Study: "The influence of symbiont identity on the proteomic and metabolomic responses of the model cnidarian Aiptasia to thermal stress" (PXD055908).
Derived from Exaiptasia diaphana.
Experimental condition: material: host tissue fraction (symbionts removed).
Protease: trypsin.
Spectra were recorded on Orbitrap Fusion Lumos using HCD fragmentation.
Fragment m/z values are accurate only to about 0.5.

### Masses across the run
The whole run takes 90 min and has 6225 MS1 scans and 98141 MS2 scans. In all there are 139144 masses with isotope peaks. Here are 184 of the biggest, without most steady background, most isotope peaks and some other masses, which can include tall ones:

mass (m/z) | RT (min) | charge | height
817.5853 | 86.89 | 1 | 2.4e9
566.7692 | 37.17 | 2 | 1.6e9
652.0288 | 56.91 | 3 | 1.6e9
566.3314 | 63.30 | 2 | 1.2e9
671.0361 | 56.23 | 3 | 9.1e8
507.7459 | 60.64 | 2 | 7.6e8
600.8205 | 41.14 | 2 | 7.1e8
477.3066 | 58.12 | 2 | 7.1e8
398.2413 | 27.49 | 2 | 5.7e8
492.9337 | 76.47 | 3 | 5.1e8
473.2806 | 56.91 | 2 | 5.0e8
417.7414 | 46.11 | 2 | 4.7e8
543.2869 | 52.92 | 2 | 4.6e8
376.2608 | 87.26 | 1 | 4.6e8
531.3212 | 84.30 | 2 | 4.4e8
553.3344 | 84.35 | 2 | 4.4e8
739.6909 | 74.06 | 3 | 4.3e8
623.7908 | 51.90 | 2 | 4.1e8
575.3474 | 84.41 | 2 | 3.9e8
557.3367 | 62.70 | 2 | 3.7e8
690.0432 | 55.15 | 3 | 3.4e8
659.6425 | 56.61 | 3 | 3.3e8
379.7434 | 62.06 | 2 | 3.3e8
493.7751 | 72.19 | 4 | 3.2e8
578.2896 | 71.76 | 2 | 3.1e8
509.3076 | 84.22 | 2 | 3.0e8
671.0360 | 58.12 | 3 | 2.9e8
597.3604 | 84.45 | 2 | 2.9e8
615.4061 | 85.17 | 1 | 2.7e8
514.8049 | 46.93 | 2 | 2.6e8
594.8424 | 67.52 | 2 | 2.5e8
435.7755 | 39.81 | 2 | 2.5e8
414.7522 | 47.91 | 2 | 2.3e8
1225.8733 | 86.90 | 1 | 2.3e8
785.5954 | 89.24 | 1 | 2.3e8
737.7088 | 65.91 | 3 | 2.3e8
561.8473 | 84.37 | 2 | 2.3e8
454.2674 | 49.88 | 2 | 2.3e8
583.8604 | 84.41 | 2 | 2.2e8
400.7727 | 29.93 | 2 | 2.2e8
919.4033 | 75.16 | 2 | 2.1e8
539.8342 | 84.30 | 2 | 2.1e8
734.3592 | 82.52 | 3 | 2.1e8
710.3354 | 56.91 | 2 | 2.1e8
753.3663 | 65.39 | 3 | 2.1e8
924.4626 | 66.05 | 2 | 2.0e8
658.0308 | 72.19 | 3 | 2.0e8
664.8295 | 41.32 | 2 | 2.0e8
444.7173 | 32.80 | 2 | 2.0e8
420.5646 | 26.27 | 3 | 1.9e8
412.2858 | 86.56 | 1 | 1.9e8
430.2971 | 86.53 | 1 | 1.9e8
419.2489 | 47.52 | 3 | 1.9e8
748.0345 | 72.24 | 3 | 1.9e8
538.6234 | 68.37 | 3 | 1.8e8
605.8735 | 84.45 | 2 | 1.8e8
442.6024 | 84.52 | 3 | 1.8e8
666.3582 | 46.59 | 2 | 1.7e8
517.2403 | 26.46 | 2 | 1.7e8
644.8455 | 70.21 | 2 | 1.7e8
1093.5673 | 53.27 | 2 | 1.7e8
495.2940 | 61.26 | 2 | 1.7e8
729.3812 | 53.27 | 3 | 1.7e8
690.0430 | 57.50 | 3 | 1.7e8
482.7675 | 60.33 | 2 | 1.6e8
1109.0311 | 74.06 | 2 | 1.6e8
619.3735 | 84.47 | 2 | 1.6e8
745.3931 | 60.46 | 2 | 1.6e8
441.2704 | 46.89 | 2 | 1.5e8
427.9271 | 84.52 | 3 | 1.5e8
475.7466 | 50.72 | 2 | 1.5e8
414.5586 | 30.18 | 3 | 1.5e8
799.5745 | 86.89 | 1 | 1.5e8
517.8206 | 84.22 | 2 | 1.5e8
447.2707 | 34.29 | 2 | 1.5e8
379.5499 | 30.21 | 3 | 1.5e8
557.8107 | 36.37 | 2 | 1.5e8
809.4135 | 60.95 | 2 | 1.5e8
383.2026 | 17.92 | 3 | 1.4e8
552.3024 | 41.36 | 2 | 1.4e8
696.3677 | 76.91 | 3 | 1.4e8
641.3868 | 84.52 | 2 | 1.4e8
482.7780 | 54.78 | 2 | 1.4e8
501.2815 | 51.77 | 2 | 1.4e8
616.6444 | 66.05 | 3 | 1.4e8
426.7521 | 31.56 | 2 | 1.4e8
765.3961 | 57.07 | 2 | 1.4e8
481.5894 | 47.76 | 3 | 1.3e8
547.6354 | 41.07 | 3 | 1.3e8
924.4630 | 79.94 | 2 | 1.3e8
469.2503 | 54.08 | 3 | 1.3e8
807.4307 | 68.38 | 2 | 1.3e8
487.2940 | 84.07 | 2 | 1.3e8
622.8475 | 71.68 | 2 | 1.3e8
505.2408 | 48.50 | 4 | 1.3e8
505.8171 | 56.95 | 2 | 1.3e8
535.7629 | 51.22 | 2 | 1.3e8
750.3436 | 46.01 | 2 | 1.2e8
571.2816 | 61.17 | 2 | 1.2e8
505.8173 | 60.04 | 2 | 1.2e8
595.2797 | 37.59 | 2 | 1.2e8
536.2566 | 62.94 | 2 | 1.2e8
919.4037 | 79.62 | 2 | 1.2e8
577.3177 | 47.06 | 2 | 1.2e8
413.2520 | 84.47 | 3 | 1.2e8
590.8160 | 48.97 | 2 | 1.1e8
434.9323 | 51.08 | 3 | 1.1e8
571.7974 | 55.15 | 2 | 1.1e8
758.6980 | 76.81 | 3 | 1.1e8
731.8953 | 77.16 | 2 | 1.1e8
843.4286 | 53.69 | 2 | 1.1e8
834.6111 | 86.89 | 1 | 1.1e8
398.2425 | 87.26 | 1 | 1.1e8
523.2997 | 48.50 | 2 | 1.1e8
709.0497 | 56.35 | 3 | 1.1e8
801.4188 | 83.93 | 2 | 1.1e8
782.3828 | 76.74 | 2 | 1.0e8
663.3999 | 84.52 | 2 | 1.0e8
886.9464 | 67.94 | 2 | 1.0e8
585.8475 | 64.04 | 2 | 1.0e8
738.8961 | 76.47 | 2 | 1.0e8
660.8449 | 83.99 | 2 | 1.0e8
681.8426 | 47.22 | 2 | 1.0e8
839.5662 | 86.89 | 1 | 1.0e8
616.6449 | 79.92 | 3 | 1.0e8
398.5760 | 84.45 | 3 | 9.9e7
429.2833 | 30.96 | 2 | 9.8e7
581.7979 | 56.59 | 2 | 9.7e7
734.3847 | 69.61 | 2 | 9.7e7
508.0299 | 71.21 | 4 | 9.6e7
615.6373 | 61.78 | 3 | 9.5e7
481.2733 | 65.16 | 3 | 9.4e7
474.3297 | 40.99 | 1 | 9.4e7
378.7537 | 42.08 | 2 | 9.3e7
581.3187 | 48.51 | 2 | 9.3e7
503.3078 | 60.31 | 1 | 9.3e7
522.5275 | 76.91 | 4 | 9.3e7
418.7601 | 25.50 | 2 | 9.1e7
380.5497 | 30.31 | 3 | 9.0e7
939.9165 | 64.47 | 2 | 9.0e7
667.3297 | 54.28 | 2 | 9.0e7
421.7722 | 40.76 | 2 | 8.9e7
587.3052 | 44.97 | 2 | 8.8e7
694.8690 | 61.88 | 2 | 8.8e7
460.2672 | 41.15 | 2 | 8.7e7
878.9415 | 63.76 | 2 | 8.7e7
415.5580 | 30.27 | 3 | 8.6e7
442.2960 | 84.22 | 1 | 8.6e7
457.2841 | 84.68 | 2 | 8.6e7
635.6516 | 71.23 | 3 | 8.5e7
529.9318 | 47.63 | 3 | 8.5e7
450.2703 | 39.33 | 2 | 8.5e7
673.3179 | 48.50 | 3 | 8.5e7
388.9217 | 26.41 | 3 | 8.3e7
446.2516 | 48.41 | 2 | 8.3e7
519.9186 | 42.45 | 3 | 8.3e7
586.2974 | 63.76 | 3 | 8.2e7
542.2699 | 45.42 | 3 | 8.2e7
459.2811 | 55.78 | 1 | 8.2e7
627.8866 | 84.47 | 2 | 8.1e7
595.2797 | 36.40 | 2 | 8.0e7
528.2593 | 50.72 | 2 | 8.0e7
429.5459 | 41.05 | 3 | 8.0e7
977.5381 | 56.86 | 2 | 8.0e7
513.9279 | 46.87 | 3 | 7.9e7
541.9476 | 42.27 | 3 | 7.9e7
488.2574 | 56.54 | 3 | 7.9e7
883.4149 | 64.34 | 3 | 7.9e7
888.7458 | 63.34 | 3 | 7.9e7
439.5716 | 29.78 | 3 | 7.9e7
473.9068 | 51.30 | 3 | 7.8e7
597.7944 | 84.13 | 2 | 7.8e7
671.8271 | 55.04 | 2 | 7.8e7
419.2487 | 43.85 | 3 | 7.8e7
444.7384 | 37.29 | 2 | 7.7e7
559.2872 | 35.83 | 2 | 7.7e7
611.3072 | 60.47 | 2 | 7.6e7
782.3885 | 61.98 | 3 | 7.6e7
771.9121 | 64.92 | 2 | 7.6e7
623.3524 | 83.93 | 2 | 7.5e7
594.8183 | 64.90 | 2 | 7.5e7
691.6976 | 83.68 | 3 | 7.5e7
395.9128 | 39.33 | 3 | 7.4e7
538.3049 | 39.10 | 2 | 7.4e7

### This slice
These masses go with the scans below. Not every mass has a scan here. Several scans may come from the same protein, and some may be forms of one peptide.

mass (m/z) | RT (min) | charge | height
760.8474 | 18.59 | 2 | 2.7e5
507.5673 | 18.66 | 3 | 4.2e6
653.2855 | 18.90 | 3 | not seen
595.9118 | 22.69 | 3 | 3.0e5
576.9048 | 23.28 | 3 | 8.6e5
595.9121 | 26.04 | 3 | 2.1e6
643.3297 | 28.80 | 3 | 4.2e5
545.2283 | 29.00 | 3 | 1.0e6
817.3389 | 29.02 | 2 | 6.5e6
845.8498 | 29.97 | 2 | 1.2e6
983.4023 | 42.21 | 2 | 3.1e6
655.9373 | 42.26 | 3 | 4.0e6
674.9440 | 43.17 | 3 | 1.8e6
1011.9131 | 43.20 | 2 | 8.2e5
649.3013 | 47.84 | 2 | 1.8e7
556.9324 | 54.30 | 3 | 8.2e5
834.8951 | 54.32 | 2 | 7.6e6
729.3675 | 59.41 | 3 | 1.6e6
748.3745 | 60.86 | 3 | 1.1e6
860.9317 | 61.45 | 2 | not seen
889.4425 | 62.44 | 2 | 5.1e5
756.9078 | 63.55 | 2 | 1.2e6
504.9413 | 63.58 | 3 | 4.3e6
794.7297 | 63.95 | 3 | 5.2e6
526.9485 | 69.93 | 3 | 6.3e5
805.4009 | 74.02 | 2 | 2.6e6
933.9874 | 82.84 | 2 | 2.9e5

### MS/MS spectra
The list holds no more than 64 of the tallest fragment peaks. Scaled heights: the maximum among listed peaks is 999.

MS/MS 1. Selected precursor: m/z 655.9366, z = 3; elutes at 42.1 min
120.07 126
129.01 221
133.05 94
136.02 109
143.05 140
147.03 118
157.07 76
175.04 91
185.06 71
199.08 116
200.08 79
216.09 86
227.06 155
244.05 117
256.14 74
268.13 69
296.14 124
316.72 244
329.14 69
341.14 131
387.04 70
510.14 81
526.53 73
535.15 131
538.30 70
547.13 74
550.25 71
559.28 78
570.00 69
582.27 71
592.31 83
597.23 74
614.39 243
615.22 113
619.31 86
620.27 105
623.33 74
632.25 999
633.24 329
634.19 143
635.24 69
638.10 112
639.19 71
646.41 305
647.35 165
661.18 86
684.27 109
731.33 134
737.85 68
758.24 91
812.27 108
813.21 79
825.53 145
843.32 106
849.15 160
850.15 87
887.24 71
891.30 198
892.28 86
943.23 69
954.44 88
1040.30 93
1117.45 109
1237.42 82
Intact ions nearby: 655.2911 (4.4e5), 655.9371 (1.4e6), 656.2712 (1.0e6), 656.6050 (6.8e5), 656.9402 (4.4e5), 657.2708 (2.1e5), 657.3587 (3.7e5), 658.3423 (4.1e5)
Peak identities:
ion	m/z
y1 +R	175.04
y4 +TC[Carbamidomethyl]V	535.15
y5 +P	632.25
y5²⁺	316.72
y6 +V	731.33
y7 +C[Carbamidomethyl]	891.30
y9 +PE	1117.45
y9²⁺	559.28
b7	849.15
b9²⁺ +PE	538.30
y1-H2O	157.07
y2-H2O	256.14
y9-H2O²⁺	550.25
b15-H2O²⁺	887.24
a6	661.18
y5 13C	633.24
b7 13C	850.15
y7 13C	892.28
Sequences that fit:
* TSPDQC[Carbamidomethyl]C[Carbamidomethyl]PEC[Carbamidomethyl]VPTC[Carbamidomethyl]VR | fairly confident
Source protein: CTCK domain-containing protein (A0A913YBE3)

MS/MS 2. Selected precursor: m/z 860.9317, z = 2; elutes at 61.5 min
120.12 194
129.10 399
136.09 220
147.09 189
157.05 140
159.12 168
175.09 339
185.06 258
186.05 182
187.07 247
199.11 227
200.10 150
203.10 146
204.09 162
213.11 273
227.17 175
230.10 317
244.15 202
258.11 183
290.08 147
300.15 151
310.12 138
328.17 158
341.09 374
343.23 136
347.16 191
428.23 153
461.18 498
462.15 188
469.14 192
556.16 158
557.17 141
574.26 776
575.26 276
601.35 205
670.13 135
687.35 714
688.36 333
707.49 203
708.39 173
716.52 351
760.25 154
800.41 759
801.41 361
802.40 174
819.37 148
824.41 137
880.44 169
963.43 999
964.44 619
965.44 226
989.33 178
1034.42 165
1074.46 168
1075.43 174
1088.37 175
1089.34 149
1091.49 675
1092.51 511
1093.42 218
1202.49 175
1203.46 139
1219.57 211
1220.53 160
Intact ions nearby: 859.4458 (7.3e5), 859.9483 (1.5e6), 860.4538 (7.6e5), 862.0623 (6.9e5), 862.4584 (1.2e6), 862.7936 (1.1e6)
Peak identities:
ion	m/z
y1 +R	175.09
y3 +TA	347.16
y4 +N	461.18
y5 +L	574.26
y6 +I	687.35
y7 +L	800.41
y8 +Y	963.43
y9 +Q	1091.49
y10 +Q	1219.57
y12²⁺ +PD	716.52
b2 +SD	203.10
b3 +S	290.08
b9	1034.42
y1-H2O	157.05
b2-H2O	185.06
imm(Y)	136.09
y4 13C	462.15
y5 13C	575.26
y6 13C	688.36
y7 13C	801.41
y8 13C	964.44
y9 13C	1092.51
y10 13C	1220.53
Sequences that fit:
* SDSPDQQYLILNTAR | confident
Source protein: Vacuolar protein sorting-associated protein 35 (A0A913X772)

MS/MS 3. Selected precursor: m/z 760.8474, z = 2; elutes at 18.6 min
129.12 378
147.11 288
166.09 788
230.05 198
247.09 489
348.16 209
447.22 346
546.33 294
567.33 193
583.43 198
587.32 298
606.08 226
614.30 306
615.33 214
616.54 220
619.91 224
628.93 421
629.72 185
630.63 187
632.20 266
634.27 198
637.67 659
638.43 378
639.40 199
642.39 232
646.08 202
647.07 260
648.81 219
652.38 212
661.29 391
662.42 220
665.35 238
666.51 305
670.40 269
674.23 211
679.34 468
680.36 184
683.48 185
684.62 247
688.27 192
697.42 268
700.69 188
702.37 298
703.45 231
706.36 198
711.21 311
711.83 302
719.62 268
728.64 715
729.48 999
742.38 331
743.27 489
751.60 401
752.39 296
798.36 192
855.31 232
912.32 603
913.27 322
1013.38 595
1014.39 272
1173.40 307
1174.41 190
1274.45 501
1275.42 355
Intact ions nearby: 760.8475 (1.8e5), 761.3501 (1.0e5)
Peak identities:
ion	m/z
y1 +K	147.11
y4 +SNV	447.22
y5 +V	546.33
y6 +D	661.29
y7 +H	798.36
y8 +G	855.31
y9 +G	912.32
y10 +T	1013.38
y11 +C[Carbamidomethyl]	1173.40
y11²⁺	587.32
y12 +T	1274.45
y12²⁺	637.67
y13²⁺ +M[Oxidation]	711.21
b2 +VM[Oxidation]	247.09
b3 +T	348.16
y1-H2O	129.12
y13-H2O²⁺	702.37
p-H2O²⁺	751.60
y6 13C	662.42
y9 13C	913.27
y10 13C	1014.39
y11 13C	1174.41
Sequences that fit:
* VM[Oxidation]TC[Carbamidomethyl]TGGHDVSNVK | confident
Source protein: CTCK domain-containing protein (A0A913YBE3)

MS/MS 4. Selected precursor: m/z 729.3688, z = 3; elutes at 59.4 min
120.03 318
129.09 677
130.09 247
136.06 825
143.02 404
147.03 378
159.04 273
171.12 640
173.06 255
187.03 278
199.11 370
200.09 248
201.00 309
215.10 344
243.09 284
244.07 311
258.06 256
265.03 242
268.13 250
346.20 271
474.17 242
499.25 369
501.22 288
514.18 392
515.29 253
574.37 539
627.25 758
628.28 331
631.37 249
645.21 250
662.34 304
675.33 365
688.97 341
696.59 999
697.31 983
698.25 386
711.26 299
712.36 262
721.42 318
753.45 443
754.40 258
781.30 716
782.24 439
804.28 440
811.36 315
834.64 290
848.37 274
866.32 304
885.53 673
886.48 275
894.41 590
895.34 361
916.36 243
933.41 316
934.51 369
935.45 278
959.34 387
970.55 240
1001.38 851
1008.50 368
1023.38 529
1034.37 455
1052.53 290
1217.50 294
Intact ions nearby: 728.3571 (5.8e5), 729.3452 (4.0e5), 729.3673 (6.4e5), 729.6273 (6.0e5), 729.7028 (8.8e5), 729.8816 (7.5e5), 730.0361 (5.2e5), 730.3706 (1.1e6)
Peak identities:
ion	m/z
y1 +K	147.03
y5	574.37
y6 +T	675.33
y7 +E	804.28
y8 +E	933.41
y9 +T	1034.37
y17²⁺	959.34
b4	514.18
b4²⁺	258.06
b7 +LPG	781.30
b9 +LE	1023.38
y8-NH3	916.36
b5 or b11²⁺	627.25
b8 or y16²⁺	894.41
b7 13C	782.24
Sequences that fit:
* IREDLPGLEETEETDQIAK | confident
Source protein: Vacuolar protein sorting-associated protein 35 (A0A913X772)

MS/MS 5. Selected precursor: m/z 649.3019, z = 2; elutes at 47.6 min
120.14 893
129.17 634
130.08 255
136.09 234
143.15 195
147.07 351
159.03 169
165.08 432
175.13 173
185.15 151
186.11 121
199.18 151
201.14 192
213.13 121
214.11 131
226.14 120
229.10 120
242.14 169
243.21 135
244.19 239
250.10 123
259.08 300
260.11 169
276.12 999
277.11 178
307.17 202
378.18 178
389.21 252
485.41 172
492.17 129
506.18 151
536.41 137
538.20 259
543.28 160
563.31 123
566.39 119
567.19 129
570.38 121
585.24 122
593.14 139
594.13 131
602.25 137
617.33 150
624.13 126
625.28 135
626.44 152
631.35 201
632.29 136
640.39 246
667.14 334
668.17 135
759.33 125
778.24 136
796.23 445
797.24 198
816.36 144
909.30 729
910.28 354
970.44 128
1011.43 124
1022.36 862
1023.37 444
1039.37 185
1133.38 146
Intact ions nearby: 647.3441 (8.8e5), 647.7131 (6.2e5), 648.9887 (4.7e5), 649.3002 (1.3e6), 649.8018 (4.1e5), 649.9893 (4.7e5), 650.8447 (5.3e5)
Peak identities:
ion	m/z
y1 +K	147.07
y2 +C[Carbamidomethyl]	307.17
y3 +A	378.18
y4 +C[Carbamidomethyl]	538.20
y5 +E	667.14
y6 +E	796.23
y7 +I	909.30
y8 +I	1022.36
b2 +FQ	276.12
b3 +I	389.21
b5 +IE	631.35
y1-H2O	129.17
y6-H2O	778.24
b2-NH3	259.08
b9-H2O or y9-NH3	1133.38
p-H2O²⁺	640.39
y5 13C	668.17
y6 13C	797.24
y7 13C	910.28
y8 13C	1023.37
Sequences that fit:
* FQIIEEC[Carbamidomethyl]AC[Carbamidomethyl]K | confident
Source protein: CTCK domain-containing protein (A0A913YBE3)

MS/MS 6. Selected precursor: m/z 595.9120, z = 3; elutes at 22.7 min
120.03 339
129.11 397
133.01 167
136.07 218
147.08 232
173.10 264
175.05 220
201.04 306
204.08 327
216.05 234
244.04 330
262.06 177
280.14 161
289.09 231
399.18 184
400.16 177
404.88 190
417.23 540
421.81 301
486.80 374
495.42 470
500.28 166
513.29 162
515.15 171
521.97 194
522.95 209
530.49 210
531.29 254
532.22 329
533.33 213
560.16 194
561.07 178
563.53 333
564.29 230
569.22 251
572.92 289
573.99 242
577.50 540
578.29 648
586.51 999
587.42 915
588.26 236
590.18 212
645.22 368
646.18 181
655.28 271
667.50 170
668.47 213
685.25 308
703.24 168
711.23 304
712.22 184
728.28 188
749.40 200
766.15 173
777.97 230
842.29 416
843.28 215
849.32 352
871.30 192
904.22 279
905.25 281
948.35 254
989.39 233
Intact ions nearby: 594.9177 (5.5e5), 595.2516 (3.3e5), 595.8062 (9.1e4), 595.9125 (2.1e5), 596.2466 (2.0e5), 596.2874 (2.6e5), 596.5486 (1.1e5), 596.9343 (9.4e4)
Peak identities:
ion	m/z
y1 +K	147.08
y2 +D	262.06
y4 +H[Carbamidomethyl]G	513.29
y6 +AT	685.25
y8 +SV	871.30
y10²⁺ +TS	530.49
y13²⁺ +YC[Carbamidomethyl]D	749.40
y14²⁺ +G	777.97
b3 +C[Carbamidomethyl]AG	289.09
b11²⁺	586.51
y1-H2O	129.11
a1	133.01
a2	204.08
p-H2O³⁺	590.18
imm(Y)	136.07
Sequences that fit:
* C[Carbamidomethyl]AGYC[Carbamidomethyl]DTSSVATH[Carbamidomethyl]GDK | leaning
Source protein: CTCK domain-containing protein (A0A913YBE3), if the peptide is right

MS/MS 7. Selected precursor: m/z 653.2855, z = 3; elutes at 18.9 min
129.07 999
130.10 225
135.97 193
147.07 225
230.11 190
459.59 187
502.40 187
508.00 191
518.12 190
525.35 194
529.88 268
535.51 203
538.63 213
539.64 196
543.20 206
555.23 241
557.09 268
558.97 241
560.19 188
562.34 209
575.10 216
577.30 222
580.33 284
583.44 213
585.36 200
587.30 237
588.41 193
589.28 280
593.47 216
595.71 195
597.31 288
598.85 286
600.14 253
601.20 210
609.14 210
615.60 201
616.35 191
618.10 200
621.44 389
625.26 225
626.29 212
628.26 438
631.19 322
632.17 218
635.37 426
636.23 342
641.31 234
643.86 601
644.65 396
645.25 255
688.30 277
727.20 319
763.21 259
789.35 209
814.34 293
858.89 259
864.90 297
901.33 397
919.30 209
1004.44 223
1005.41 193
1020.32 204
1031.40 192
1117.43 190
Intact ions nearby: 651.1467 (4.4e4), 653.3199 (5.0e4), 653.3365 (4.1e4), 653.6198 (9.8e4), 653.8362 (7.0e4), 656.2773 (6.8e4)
Peak identities:
ion	m/z
y1 +K	147.07
y5	557.09
y6 +A	628.26
y7 +V	727.20
y8 +S	814.34
y9 +S	901.33
y11 +DT	1117.43
y16²⁺	864.90
b2 +TK	230.11
b5 +C[Carbamidomethyl]AG	518.12
y1-H2O	129.07
imm(Y)	135.97
Sequences that fit:
* TKC[Carbamidomethyl]AGYC[Carbamidomethyl]DTSSVATHGDK | confident
Source protein: CTCK domain-containing protein (A0A913YBE3)

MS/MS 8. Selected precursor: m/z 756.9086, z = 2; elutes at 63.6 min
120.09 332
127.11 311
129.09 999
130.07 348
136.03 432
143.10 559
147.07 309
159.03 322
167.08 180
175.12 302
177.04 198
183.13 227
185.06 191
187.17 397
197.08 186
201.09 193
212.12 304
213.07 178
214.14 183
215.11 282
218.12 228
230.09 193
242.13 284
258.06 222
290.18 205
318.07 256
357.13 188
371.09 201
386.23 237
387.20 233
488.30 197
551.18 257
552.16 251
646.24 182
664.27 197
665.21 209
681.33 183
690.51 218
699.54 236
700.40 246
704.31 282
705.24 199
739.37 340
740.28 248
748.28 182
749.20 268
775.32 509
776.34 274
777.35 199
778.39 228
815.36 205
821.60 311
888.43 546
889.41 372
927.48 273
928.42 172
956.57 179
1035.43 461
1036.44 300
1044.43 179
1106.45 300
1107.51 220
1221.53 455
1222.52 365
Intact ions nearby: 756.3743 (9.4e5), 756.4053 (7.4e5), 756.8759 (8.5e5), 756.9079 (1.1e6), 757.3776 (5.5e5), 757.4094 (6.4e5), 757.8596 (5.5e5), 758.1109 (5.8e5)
Peak identities:
ion	m/z
y1 +R	175.12
y4 +SLI	488.30
y6 +SE	704.31
y7 +A	775.32
y8 +L	888.43
y9 +F	1035.43
y10 +A	1106.45
y11 +D	1221.53
imm(F)	120.09
imm(Y)	136.03
y7 13C	776.34
y8 13C	889.41
y9 13C	1036.44
y10 13C	1107.51
y11 13C	1222.52
Sequences that fit:
* KYDAFLASESLIR | confident
Source protein: Ribosomal protein (A0A913XEK2)

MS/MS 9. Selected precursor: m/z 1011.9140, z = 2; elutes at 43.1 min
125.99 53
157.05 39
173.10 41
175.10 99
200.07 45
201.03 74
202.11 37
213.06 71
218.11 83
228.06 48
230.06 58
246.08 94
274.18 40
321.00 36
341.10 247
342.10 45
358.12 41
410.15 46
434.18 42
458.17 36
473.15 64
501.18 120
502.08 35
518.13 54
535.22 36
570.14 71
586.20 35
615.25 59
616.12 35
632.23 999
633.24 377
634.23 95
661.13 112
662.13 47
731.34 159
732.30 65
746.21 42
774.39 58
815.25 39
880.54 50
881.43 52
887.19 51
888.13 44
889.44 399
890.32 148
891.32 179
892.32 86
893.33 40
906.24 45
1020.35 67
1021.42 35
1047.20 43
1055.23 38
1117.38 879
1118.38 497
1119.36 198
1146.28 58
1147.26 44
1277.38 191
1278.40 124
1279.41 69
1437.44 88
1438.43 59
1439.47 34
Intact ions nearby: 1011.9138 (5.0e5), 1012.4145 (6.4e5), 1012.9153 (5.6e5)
Compared with scan 1, this peptide measures about 57.03 Da heavier. The peaks in common include scan 1's y1, y4, y5, y6, y7 and y9. Shifted by that mass: scan 1's b7 to 906.24.
Peak identities:
ion	m/z
y1 +R	175.10
y2 +V	274.18
y3 +C[Carbamidomethyl]	434.18
y4 +T	535.22
y5 +P	632.23
y6 +V	731.34
y7 +C[Carbamidomethyl]	891.32
y8 +E	1020.35
y9 +P	1117.38
y10 +C[Carbamidomethyl]	1277.38
y11 +C[Carbamidomethyl]	1437.44
y14²⁺ +PDQ	889.44
b2 +[Carbamidomethyl]-TS	246.08
b4 +PD	458.17
b5 +Q	586.20
b6 +C[Carbamidomethyl]	746.21
b7 +C[Carbamidomethyl]	906.24
y1-H2O	157.05
y4-NH3	518.13
y5-NH3	615.25
b2-H2O	228.06
a2	218.11
y5 13C	633.24
y6 13C	732.30
y7 13C	892.32
y8 13C	1021.42
y9 13C	1118.38
y10 13C	1278.40
y11 13C	1438.43
Sequences that fit:
* [Carbamidomethyl]-TSPDQC[Carbamidomethyl]C[Carbamidomethyl]PEC[Carbamidomethyl]VPTC[Carbamidomethyl]VR | leaning
Source protein: CTCK domain-containing protein (A0A913YBE3), if the peptide is right

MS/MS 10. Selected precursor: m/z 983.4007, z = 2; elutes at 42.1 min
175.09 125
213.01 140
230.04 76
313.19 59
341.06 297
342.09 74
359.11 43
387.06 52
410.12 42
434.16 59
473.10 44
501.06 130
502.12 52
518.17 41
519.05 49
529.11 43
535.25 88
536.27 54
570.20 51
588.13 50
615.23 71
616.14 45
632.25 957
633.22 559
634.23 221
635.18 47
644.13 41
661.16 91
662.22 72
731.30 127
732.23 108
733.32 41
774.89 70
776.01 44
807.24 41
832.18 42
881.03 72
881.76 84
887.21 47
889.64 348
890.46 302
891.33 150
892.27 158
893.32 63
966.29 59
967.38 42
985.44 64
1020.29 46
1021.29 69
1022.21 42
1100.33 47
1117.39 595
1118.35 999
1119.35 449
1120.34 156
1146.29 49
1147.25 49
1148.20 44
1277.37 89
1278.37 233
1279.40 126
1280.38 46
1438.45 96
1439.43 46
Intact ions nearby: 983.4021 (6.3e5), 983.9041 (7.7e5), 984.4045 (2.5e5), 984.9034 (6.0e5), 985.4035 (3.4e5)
The same neutral mass as scan 1, in a different charge state and at about the same time. The peaks in common include scan 1's y1, y4, y5, y6, y7 and y9.
Peak identities:
ion	m/z
y1 +R	175.09
y3 +C[Carbamidomethyl]V	434.16
y4 +T	535.25
y5 +P	632.25
y6 +V	731.30
y7 +C[Carbamidomethyl]	891.33
y8 +E	1020.29
y9 +P	1117.39
y10 +C[Carbamidomethyl]	1277.37
y14²⁺	889.64
b5	529.11
y4-NH3	518.17
y5-NH3	615.23
y9-NH3	1100.33
b7-NH3	832.18
a5	501.06
a6	661.16
Sequences that fit:
* TSPDQC[Carbamidomethyl]C[Carbamidomethyl]PEC[Carbamidomethyl]VPTC[Carbamidomethyl]VR | confident
Source protein: CTCK domain-containing protein (A0A913YBE3)

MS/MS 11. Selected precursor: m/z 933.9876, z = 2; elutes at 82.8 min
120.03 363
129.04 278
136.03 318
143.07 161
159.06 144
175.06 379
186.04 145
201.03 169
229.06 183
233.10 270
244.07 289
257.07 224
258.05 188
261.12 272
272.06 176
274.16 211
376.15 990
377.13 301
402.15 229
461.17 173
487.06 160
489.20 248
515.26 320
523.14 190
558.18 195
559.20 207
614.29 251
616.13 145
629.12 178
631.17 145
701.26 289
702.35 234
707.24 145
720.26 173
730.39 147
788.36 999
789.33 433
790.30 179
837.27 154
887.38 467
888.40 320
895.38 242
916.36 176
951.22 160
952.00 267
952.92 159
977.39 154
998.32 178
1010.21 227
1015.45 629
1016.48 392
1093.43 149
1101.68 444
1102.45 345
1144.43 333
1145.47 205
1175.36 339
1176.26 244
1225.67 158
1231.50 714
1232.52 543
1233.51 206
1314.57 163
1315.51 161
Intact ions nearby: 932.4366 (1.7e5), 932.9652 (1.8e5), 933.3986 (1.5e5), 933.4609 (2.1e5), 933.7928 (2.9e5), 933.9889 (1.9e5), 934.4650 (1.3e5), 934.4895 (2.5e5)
Peak identities:
ion	m/z
y1 +R	175.06
y2 +V	274.16
y3 +Q	402.15
y4 +L	515.26
y5 +V	614.29
y6 +S	701.26
y7 +S	788.36
y8 +V	887.38
y9 +Q	1015.45
y10 +E	1144.43
y11 +S	1231.50
b2 +LF	261.12
b3 +D	376.15
b4 +L	489.20
y2-NH3	257.07
b2-NH3	244.07
a2	233.10
a4	461.17
imm(F)	120.03
b3 13C	377.13
y7 13C	789.33
y8 13C	888.40
y9 13C	1016.48
y10 13C	1145.47
y11 13C	1232.52
Sequences that fit:
* LFDLM[Oxidation]SEQVSSVLQVR | confident
Source protein: Vacuolar protein sorting-associated protein 35 (A0A913X772)

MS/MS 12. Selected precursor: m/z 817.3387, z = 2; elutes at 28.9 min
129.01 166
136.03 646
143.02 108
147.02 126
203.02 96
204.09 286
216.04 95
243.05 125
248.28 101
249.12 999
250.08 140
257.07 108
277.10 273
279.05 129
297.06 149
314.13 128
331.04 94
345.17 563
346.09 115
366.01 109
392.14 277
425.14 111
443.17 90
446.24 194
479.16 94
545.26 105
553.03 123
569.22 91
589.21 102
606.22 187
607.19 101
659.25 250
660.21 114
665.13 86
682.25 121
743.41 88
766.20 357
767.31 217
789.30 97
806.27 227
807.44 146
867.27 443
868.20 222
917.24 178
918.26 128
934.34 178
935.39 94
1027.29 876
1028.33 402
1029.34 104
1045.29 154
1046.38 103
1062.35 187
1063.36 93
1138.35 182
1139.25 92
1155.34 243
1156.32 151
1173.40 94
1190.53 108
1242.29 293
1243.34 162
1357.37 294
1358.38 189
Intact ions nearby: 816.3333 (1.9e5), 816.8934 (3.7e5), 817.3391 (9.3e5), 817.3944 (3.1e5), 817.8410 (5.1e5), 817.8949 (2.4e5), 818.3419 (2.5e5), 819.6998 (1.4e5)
Peak identities:
ion	m/z
y1 +K	147.02
y3 +PT	345.17
y4 +T	446.24
y5 +C[Carbamidomethyl]	606.22
y6 +C[Carbamidomethyl]	766.20
y7 +T	867.27
y8 +C[Carbamidomethyl]	1027.29
y9 +Q	1155.34
y10 +S	1242.29
y11 +D	1357.37
b2 +LY	277.10
b3 +D	392.14
b4 +S	479.16
b5 +Q	607.19
y1-H2O	129.01
y9-NH3	1138.35
a2	249.12
b5-H2O or y5-NH3	589.21
imm(Y)	136.03
y9-NH3 13C	1139.25
y9 13C	1156.32
y10 13C	1243.34
y11 13C	1358.38
Sequences that fit:
* LYDSQC[Carbamidomethyl]TC[Carbamidomethyl]C[Carbamidomethyl]TPTK | confident
Source protein: CTCK domain-containing protein (A0A913YBE3)

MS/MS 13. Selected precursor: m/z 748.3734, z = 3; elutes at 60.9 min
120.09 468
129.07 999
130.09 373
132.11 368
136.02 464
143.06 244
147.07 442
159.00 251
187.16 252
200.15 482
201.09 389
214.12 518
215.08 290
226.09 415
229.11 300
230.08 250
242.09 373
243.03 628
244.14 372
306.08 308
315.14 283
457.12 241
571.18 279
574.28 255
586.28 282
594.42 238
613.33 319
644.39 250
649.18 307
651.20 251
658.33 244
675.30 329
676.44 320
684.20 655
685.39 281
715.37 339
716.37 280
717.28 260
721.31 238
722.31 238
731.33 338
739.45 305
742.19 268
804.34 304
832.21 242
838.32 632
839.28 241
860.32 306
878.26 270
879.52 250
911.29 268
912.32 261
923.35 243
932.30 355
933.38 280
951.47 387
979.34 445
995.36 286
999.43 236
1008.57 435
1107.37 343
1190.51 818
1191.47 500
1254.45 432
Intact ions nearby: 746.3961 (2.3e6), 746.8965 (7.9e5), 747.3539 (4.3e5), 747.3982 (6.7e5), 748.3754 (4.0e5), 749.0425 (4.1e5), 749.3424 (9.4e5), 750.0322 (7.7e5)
Against scan 4, the neutral mass is about 57.01 Da heavier. Shared peaks include scan 4's y1, y5, y6 and y7. Shifted by that mass: scan 4's b4 to 571.18, b7 to 838.32.
Peak identities:
ion	m/z
y1 +K	147.07
y5	574.28
y6 +T	675.30
y7 +E	804.34
b3²⁺ +[Carbamidomethyl]-IRE	229.11
b4 +D	571.18
b5 +L	684.20
b7 +PG	838.32
b8 +L	951.47
y1-H2O	129.07
y2-H2O	200.15
y6-NH3	658.33
a1	143.06
b5 13C	685.39
b7 13C	839.28
Sequences that fit:
* [Carbamidomethyl]-IREDLPGLEETEETDQIAK | leaning
* IRE[Carbamidomethyl]DLPGLEETEETDQIAK | doubtful
Source protein: Vacuolar protein sorting-associated protein 35 (A0A913X772)

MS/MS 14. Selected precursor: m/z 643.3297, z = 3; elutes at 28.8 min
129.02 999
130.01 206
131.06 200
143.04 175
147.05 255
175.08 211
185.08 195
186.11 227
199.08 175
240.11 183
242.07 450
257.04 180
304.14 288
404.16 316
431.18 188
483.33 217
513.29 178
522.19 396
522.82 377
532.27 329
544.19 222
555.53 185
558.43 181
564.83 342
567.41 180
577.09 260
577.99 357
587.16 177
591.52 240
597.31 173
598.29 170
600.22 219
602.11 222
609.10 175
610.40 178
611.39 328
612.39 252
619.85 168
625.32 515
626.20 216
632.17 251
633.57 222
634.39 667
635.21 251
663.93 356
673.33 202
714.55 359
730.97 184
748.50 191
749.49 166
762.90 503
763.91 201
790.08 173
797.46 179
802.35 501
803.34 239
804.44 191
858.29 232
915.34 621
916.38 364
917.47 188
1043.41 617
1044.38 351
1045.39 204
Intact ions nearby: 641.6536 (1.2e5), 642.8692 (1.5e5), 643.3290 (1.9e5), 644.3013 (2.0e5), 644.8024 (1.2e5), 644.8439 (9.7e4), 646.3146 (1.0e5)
Peak identities:
ion	m/z
y1 +K	147.05
y11²⁺	663.93
y12²⁺ +T	714.55
y13²⁺ +P	762.90
y16³⁺ +GKF	619.85
b3 +AGK	257.04
b4 +F	404.16
b6 +PT	602.11
b3-NH3	240.11
Sequences that fit:
* AGKFPTPITHNENM[Oxidation]VQK | fairly confident
Source protein: Ribosomal protein (A0A913XEK2)

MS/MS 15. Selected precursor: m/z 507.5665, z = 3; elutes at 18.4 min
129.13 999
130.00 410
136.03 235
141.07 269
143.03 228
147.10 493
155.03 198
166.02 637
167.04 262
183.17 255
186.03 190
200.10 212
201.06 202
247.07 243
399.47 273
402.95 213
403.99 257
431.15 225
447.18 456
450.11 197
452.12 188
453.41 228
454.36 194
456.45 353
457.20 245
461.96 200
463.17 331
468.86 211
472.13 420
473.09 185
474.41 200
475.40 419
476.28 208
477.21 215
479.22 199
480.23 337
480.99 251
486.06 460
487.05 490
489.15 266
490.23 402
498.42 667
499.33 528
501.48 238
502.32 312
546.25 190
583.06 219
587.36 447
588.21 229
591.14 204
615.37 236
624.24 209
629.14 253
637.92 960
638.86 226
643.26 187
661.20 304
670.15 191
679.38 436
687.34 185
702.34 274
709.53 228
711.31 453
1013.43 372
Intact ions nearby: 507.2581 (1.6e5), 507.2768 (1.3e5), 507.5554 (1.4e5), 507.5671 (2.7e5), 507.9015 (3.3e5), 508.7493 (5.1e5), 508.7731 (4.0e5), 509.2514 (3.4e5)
Same neutral mass as scan 3, at another charge and at about the same time. The peaks in common include that scan's y1, y4, y5, y6, y10, y11²⁺, y12²⁺ and y13²⁺.
Peak identities:
ion	m/z
y1 +K	147.10
y4 +SNV	447.18
y5 +V	546.25
y6 +D	661.20
y9²⁺ +GGH	456.45
y10 +T	1013.43
y11²⁺ +C[Carbamidomethyl]	587.36
y12²⁺ +T	637.92
y13²⁺ +M[Oxidation]	711.31
b2 +VM[Oxidation]	247.07
b8²⁺	431.15
y1-H2O	129.13
y6-H2O	643.26
b5-H2O	591.14
b9-H2O²⁺	479.22
Sequences that fit:
* VM[Oxidation]TC[Carbamidomethyl]TGGHDVSNVK | confident
Source protein: CTCK domain-containing protein (A0A913YBE3)

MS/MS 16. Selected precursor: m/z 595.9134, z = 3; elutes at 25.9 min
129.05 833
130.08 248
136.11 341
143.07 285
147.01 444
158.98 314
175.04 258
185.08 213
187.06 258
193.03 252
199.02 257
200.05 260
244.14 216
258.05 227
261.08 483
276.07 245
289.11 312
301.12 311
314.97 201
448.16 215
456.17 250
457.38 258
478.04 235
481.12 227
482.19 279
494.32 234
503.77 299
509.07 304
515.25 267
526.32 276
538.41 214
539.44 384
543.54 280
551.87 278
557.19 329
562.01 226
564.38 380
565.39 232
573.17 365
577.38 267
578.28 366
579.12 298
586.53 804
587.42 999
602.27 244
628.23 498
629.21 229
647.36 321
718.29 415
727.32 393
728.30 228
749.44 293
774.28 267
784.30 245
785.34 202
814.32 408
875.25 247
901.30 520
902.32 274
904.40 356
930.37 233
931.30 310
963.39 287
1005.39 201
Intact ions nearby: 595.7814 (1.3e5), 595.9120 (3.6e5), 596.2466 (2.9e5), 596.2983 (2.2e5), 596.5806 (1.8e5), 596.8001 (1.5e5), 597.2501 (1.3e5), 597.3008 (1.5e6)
Against scan 7, this peptide measures about 172.12 Da lighter. Shared peaks include scan 7's y1, y5, y6, y7, y8 and y9.
Peak identities:
ion	m/z
y1 +K	147.01
y4 +HGD	456.17
y5 +T	557.19
y6 +A	628.23
y7 +V	727.32
y8 +S	814.32
y9 +S	901.30
y14²⁺	749.44
b2 +[Carbamidomethyl]-C[Carbamidomethyl]A	289.11
b4 +GY	509.07
y1-H2O	129.05
a2	261.08
y9³⁺ or y3-H2O	301.12
a4 or y13³⁺	481.12
imm(Y)	136.11
y6 13C	629.21
y7 13C	728.30
y9 13C	902.32
Sequences that fit:
* [Carbamidomethyl]-C[Carbamidomethyl]AGYC[Carbamidomethyl]DTSSVATHGDK | tentative
* C[Carbamidomethyl]AGYC[Carbamidomethyl]D[Carbamidomethyl]TSSVATHGDK | doubtful
Source protein: CTCK domain-containing protein (A0A913YBE3), if the peptide is right

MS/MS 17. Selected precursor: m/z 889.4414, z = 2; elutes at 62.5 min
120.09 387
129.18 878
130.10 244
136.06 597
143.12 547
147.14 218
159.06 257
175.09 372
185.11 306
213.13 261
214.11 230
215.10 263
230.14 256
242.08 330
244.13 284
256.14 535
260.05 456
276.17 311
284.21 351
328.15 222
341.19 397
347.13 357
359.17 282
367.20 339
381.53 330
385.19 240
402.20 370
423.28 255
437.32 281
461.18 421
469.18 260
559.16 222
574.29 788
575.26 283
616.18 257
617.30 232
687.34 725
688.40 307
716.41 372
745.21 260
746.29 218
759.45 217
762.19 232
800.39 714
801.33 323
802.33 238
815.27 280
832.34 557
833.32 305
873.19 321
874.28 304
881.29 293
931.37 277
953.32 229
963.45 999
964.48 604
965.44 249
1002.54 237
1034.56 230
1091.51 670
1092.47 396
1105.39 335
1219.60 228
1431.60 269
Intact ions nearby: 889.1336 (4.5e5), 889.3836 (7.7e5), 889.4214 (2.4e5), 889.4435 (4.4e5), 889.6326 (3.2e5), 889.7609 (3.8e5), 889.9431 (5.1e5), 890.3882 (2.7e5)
Peak identities:
ion	m/z
y1 +R	175.09
y3 +TA	347.13
y4 +N	461.18
y5 +L	574.29
y6 +I	687.34
y7 +L	800.39
y8 +Y	963.45
y9 +Q	1091.51
y10 +Q	1219.60
y12²⁺ +PD	716.41
b2 +SD[Carbamidomethyl]	260.05
b5 +SPD	559.16
b7 +QQ	815.27
b12	1431.60
b2-H2O	242.08
imm(Y)	136.06
y5 13C	575.26
y6 13C	688.40
y7 13C	801.33
y8 13C	964.48
y9 13C	1092.47
Sequences that fit:
* SD[Carbamidomethyl]SPDQQYLILNTAR | tentative
* [Carbamidomethyl]-SDSPDQQYLILNTAR | doubtful
Source protein: Vacuolar protein sorting-associated protein 35 (A0A913X772), if the peptide is right

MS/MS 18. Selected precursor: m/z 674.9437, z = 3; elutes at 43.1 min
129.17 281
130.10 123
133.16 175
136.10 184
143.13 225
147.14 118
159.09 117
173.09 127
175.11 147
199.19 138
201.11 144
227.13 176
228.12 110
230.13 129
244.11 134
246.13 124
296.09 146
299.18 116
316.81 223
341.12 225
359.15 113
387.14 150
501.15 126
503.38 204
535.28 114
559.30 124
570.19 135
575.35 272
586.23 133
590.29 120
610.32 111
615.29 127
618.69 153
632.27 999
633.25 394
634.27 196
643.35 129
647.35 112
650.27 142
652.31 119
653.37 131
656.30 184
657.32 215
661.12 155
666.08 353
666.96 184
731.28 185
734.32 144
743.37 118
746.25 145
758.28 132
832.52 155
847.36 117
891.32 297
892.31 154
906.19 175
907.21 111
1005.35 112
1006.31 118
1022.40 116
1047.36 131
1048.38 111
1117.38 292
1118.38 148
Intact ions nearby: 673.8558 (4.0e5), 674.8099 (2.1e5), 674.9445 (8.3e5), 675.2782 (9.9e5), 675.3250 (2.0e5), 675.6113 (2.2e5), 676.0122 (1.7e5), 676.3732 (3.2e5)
Compared with scan 1, this peptide measures about 57.02 Da heavier. Recurring here: scan 1's y1, y4, y5, y5²⁺, y6, y7, y9 and y9²⁺. Moved by the same mass: scan 1's b7 to 906.19.
Peak identities:
ion	m/z
y1 +R	175.11
y4 +TC[Carbamidomethyl]V	535.28
y5 +P	632.27
y5²⁺	316.81
y6 +V	731.28
y7 +C[Carbamidomethyl]	891.32
y9 +PE	1117.38
y9²⁺	559.30
b1 +[Carbamidomethyl]-T	159.09
b2 +S	246.13
b5 +PDQ	586.23
b6 +C[Carbamidomethyl]	746.25
b7 +C[Carbamidomethyl]	906.19
y5 13C	633.25
y7 13C	892.31
b7 13C	907.21
y9 13C	1118.38
Sequences that fit:
* [Carbamidomethyl]-TSPDQC[Carbamidomethyl]C[Carbamidomethyl]PEC[Carbamidomethyl]VPTC[Carbamidomethyl]VR | fairly confident
Source protein: CTCK domain-containing protein (A0A913YBE3)

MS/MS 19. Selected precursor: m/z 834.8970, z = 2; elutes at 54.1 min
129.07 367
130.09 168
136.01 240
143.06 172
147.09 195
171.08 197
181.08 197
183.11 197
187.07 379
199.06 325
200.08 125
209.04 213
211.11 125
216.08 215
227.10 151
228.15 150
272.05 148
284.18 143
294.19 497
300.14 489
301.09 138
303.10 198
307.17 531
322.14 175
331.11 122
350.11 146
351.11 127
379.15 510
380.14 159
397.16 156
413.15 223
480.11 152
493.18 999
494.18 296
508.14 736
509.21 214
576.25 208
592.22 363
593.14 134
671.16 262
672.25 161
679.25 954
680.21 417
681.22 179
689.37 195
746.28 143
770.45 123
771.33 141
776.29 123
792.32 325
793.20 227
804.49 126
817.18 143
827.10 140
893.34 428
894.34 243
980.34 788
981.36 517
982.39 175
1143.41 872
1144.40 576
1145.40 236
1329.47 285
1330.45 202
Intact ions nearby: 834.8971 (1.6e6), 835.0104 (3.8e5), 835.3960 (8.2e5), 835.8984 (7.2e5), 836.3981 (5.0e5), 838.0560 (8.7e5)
Peak identities:
ion	m/z
y1 +K	147.09
y2 +C[Carbamidomethyl]	307.17
y4 +GE	493.18
y5 +V	592.22
y6 +S	679.25
y7 +I	792.32
y8 +T	893.34
y9 +S	980.34
y10 +Y	1143.41
y12 +GE	1329.47
y14²⁺ +PI	770.45
b2 +EP	227.10
b4 +IG	397.16
b6 +EY	689.37
b7 +S	776.29
y1-H2O	129.07
b2-H2O	209.04
b3-H2O	322.14
b4-H2O	379.15
b5-H2O	508.14
b6-H2O	671.16
a2	199.06
imm(Y)	136.01
b4-H2O 13C	380.14
y4 13C	494.18
b5-H2O 13C	509.21
y5 13C	593.14
y6 13C	680.21
y8 13C	894.34
y9 13C	981.36
y10 13C	1144.40
y12 13C	1330.45
Sequences that fit:
* EPIGEYSTISVGEC[Carbamidomethyl]K | confident
Source protein: CTCK domain-containing protein (A0A913YBE3)

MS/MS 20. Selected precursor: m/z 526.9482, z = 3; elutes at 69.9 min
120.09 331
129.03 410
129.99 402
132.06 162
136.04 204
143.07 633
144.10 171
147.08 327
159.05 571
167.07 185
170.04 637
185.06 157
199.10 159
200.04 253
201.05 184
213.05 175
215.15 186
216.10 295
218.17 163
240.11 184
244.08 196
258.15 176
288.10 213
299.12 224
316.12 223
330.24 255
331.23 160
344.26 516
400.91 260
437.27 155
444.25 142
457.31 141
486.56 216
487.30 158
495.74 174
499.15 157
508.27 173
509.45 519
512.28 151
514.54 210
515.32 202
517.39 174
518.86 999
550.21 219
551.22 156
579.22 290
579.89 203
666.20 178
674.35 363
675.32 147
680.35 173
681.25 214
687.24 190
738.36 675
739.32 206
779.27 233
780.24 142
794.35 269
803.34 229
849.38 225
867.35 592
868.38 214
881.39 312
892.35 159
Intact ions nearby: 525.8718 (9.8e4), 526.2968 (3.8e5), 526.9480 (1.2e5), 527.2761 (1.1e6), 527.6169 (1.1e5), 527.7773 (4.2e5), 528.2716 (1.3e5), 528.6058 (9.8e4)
Peak identities:
ion	m/z
y1 +K	147.08
y5	666.20
y6 +L	779.27
y7 +L	892.35
b3 +H[Carbamidomethyl]LE	437.27
b4 +L	550.21
b5 +H	687.24
b6²⁺ +L	400.91
b7²⁺ +L	457.31
b9²⁺ +DE	579.22
y1-H2O	129.03
y2-NH3	258.15
a1	167.07
b5²⁺ or y8³⁺	344.26
imm(F)	120.09
y6 13C	780.24
Sequences that fit:
* H[Carbamidomethyl]LELHLLDEFQK | doubtful
* HLE[Carbamidomethyl]LHLLDEFQK | doubtful
Source protein: Vacuolar protein sorting-associated protein 35 (A0A913X772), if the peptide is right

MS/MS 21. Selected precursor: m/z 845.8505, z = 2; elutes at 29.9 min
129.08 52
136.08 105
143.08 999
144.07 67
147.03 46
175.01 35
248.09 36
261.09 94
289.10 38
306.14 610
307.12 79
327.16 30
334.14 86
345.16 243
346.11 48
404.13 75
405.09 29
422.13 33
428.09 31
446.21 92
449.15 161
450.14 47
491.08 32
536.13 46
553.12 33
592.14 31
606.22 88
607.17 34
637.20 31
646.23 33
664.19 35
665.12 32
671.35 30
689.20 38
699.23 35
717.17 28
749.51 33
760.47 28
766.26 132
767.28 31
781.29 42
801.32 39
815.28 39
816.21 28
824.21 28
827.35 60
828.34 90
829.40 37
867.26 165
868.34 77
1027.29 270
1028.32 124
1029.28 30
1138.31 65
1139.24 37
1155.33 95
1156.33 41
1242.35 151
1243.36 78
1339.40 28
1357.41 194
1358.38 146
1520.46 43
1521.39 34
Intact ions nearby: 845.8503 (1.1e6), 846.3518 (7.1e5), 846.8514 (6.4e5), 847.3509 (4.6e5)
Against scan 12, this peptide measures about 57.02 Da heavier. The peaks in common include that scan's y4, y5, y6, y7, y8, y9, y10 and y11. Shifted by that mass: scan 12's b2 to 334.14, b3 to 449.15, b4 to 536.13, b5 to 664.19.
Peak identities:
ion	m/z
y1 +K	147.03
y2 +T	248.09
y3 +P	345.16
y4 +T	446.21
y5 +C[Carbamidomethyl]	606.22
y6 +C[Carbamidomethyl]	766.26
y7 +T	867.26
y8 +C[Carbamidomethyl]	1027.29
y9 +Q	1155.33
y10 +S	1242.35
y11 +D	1357.41
y12 +Y	1520.46
b2 +[Carbamidomethyl]-LY	334.14
b3 +D	449.15
b4 +S	536.13
b5 +Q	664.19
b6 +C[Carbamidomethyl]	824.21
y1-H2O	129.08
y3-H2O	327.16
y4-H2O	428.09
y9-NH3	1138.31
y11-H2O	1339.40
b5-H2O	646.23
a1	143.08
a2	306.14
imm(Y)	136.08
b3 13C	450.14
y5 13C	607.17
y6 13C	767.28
y7 13C	868.34
y8 13C	1028.32
y9-NH3 13C	1139.24
y9 13C	1156.33
y10 13C	1243.36
y11 13C	1358.38
y12 13C	1521.39
Sequences that fit:
* [Carbamidomethyl]-LYDSQC[Carbamidomethyl]TC[Carbamidomethyl]C[Carbamidomethyl]TPTK | fairly confident
Source protein: CTCK domain-containing protein (A0A913YBE3)

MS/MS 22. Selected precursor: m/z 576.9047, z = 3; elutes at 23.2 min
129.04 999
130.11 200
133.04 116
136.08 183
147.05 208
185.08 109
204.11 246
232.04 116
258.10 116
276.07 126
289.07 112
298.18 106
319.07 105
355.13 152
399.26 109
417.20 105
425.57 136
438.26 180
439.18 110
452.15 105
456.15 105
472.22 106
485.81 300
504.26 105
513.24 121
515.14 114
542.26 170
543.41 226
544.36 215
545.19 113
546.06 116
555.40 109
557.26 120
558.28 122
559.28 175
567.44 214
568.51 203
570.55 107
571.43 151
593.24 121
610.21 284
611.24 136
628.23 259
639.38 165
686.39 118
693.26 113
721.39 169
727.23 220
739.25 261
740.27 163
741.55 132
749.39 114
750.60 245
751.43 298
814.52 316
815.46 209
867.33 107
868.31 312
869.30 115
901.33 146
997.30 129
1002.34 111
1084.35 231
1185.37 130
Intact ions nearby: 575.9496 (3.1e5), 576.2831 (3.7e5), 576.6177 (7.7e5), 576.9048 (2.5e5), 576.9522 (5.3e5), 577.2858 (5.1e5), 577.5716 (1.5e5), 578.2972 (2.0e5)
Compared with scan 7, the neutral mass is about 229.14 Da lighter. Recurring here: scan 7's y1, y5, y6, y8 and y9. Moved by the same mass: scan 7's b5 to 289.07 (b3 here).
Peak identities:
ion	m/z
y1 +K	147.05
y3 +GD	319.07
y4 +H	456.15
y5 +T	557.26
y6 +A	628.23
y8 +SV	814.52
y9 +S	901.33
y11²⁺ +DT	559.28
y12²⁺ +C[Carbamidomethyl]	639.38
y14²⁺ +GY	749.39
b2 +C[Carbamidomethyl]A	232.04
b3 +G	289.07
b4 +Y	452.15
y1-H2O	129.04
y4-H2O	438.26
y6-H2O	610.21
b10-H2O²⁺	542.26
a1	133.04
a2	204.11
y7 or b6	727.23
y10 or b9	1002.34
imm(Y)	136.08
y6-H2O 13C	611.24
y8 13C	815.46
Sequences that fit:
* C[Carbamidomethyl]AGYC[Carbamidomethyl]DTSSVATHGDK | confident
Source protein: CTCK domain-containing protein (A0A913YBE3)

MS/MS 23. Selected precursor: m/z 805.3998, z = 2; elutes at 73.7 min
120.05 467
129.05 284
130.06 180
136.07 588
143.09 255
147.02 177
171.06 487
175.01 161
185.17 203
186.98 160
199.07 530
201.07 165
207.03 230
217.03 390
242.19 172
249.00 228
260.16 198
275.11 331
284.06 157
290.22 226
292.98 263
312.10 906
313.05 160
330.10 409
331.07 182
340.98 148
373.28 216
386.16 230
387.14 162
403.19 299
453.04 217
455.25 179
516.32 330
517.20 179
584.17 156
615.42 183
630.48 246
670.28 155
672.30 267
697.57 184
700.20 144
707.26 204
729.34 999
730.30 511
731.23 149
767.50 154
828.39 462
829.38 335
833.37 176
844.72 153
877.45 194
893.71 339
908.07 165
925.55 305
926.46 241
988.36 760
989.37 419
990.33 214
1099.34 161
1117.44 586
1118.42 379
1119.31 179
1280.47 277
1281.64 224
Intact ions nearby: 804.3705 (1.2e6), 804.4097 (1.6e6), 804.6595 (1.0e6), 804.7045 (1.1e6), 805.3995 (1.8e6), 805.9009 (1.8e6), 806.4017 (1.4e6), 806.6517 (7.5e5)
Peak identities:
ion	m/z
y1 +K	147.02
y3 +GA	275.11
y4 +Q	403.19
y5 +L	516.32
y6 +V	615.42
y7 +G	672.30
y8 +G	729.34
y9 +V	828.39
y10 +C[Carbamidomethyl]	988.36
y11 +E	1117.44
y12 +Y	1280.47
y13²⁺ +L	697.57
b2 +DT	217.03
b3 +L	330.10
y1-H2O	129.05
y2-NH3	201.07
y4-NH3	386.16
b2-H2O	199.07
b3-H2O	312.10
imm(Y)	136.07
y8 13C	730.30
y10 13C	989.37
y11 13C	1118.42
y12 13C	1281.64
Sequences that fit:
* DTLYEC[Carbamidomethyl]VGGVLQGAK | confident
Source protein: Ribosomal protein (A0A913XEK2)

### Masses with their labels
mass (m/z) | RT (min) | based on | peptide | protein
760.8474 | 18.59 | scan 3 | VM[Oxidation]TC[Carbamidomethyl]TGGHDVSNVK | CTCK domain-containing protein (A0A913YBE3)
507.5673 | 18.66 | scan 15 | VM[Oxidation]TC[Carbamidomethyl]TGGHDVSNVK | CTCK domain-containing protein (A0A913YBE3)
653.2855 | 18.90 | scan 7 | TKC[Carbamidomethyl]AGYC[Carbamidomethyl]DTSSVATHGDK | CTCK domain-containing protein (A0A913YBE3)
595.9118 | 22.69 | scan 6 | C[Carbamidomethyl]AGYC[Carbamidomethyl]DTSSVATH[Carbamidomethyl]GDK (uncertain) | CTCK domain-containing protein (A0A913YBE3), if the peptide is right
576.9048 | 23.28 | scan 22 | C[Carbamidomethyl]AGYC[Carbamidomethyl]DTSSVATHGDK | CTCK domain-containing protein (A0A913YBE3)
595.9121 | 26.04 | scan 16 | [Carbamidomethyl]-C[Carbamidomethyl]AGYC[Carbamidomethyl]DTSSVATHGDK (uncertain) | CTCK domain-containing protein (A0A913YBE3), if the peptide is right
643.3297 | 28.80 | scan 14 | AGKFPTPITHNENM[Oxidation]VQK | Ribosomal protein (A0A913XEK2)
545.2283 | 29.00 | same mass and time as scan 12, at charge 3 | LYDSQC[Carbamidomethyl]TC[Carbamidomethyl]C[Carbamidomethyl]TPTK | CTCK domain-containing protein (A0A913YBE3)
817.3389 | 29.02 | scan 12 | LYDSQC[Carbamidomethyl]TC[Carbamidomethyl]C[Carbamidomethyl]TPTK | CTCK domain-containing protein (A0A913YBE3)
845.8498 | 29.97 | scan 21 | [Carbamidomethyl]-LYDSQC[Carbamidomethyl]TC[Carbamidomethyl]C[Carbamidomethyl]TPTK | CTCK domain-containing protein (A0A913YBE3)
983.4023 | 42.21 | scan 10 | TSPDQC[Carbamidomethyl]C[Carbamidomethyl]PEC[Carbamidomethyl]VPTC[Carbamidomethyl]VR | CTCK domain-containing protein (A0A913YBE3)
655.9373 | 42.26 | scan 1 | TSPDQC[Carbamidomethyl]C[Carbamidomethyl]PEC[Carbamidomethyl]VPTC[Carbamidomethyl]VR | CTCK domain-containing protein (A0A913YBE3)
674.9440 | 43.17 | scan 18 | [Carbamidomethyl]-TSPDQC[Carbamidomethyl]C[Carbamidomethyl]PEC[Carbamidomethyl]VPTC[Carbamidomethyl]VR | CTCK domain-containing protein (A0A913YBE3)
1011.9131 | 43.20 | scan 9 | [Carbamidomethyl]-TSPDQC[Carbamidomethyl]C[Carbamidomethyl]PEC[Carbamidomethyl]VPTC[Carbamidomethyl]VR (uncertain) | CTCK domain-containing protein (A0A913YBE3), if the peptide is right
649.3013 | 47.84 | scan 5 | FQIIEEC[Carbamidomethyl]AC[Carbamidomethyl]K | CTCK domain-containing protein (A0A913YBE3)
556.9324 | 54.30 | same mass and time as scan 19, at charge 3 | EPIGEYSTISVGEC[Carbamidomethyl]K | CTCK domain-containing protein (A0A913YBE3)
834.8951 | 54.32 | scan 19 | EPIGEYSTISVGEC[Carbamidomethyl]K | CTCK domain-containing protein (A0A913YBE3)
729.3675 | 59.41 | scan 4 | IREDLPGLEETEETDQIAK | Vacuolar protein sorting-associated protein 35 (A0A913X772)
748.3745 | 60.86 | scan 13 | [Carbamidomethyl]-IREDLPGLEETEETDQIAK (site uncertain) | Vacuolar protein sorting-associated protein 35 (A0A913X772)
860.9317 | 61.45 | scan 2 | SDSPDQQYLILNTAR | Vacuolar protein sorting-associated protein 35 (A0A913X772)
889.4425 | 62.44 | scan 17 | SD[Carbamidomethyl]SPDQQYLILNTAR (only a guess) | Vacuolar protein sorting-associated protein 35 (A0A913X772), if the peptide is right
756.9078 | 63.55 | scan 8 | KYDAFLASESLIR | Ribosomal protein (A0A913XEK2)
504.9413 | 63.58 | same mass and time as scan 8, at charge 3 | KYDAFLASESLIR | Ribosomal protein (A0A913XEK2)
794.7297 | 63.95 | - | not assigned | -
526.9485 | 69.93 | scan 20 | H[Carbamidomethyl]LELHLLDEFQK (only a guess) | Vacuolar protein sorting-associated protein 35 (A0A913X772), if the peptide is right
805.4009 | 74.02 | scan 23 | DTLYEC[Carbamidomethyl]VGGVLQGAK | Ribosomal protein (A0A913XEK2)
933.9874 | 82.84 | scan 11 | LFDLM[Oxidation]SEQVSSVLQVR | Vacuolar protein sorting-associated protein 35 (A0A913X772)

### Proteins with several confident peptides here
- Scans 1, 3, 5, 7, 10, 12, 15, 18, 19, 21 and 22: 7 peptides of CTCK domain-containing protein (A0A913YBE3). These scans cover residues 360-390, 398-428 and 449-472 of its 489 residues. Scans 6, 9 and 16 may belong here too.
- Scans 2, 4, 11 and 13: 3 peptides of Vacuolar protein sorting-associated protein 35 (A0A913X772). These scans cover residues 326-341, 502-516 and 752-770 of its 798 residues. Scans 17 and 20 may belong here too.
- Scans 8, 14 and 23: 3 peptides of Ribosomal protein (A0A913XEK2). These scans cover residues 7-21, 105-117 and 130-146 of its 216 residues.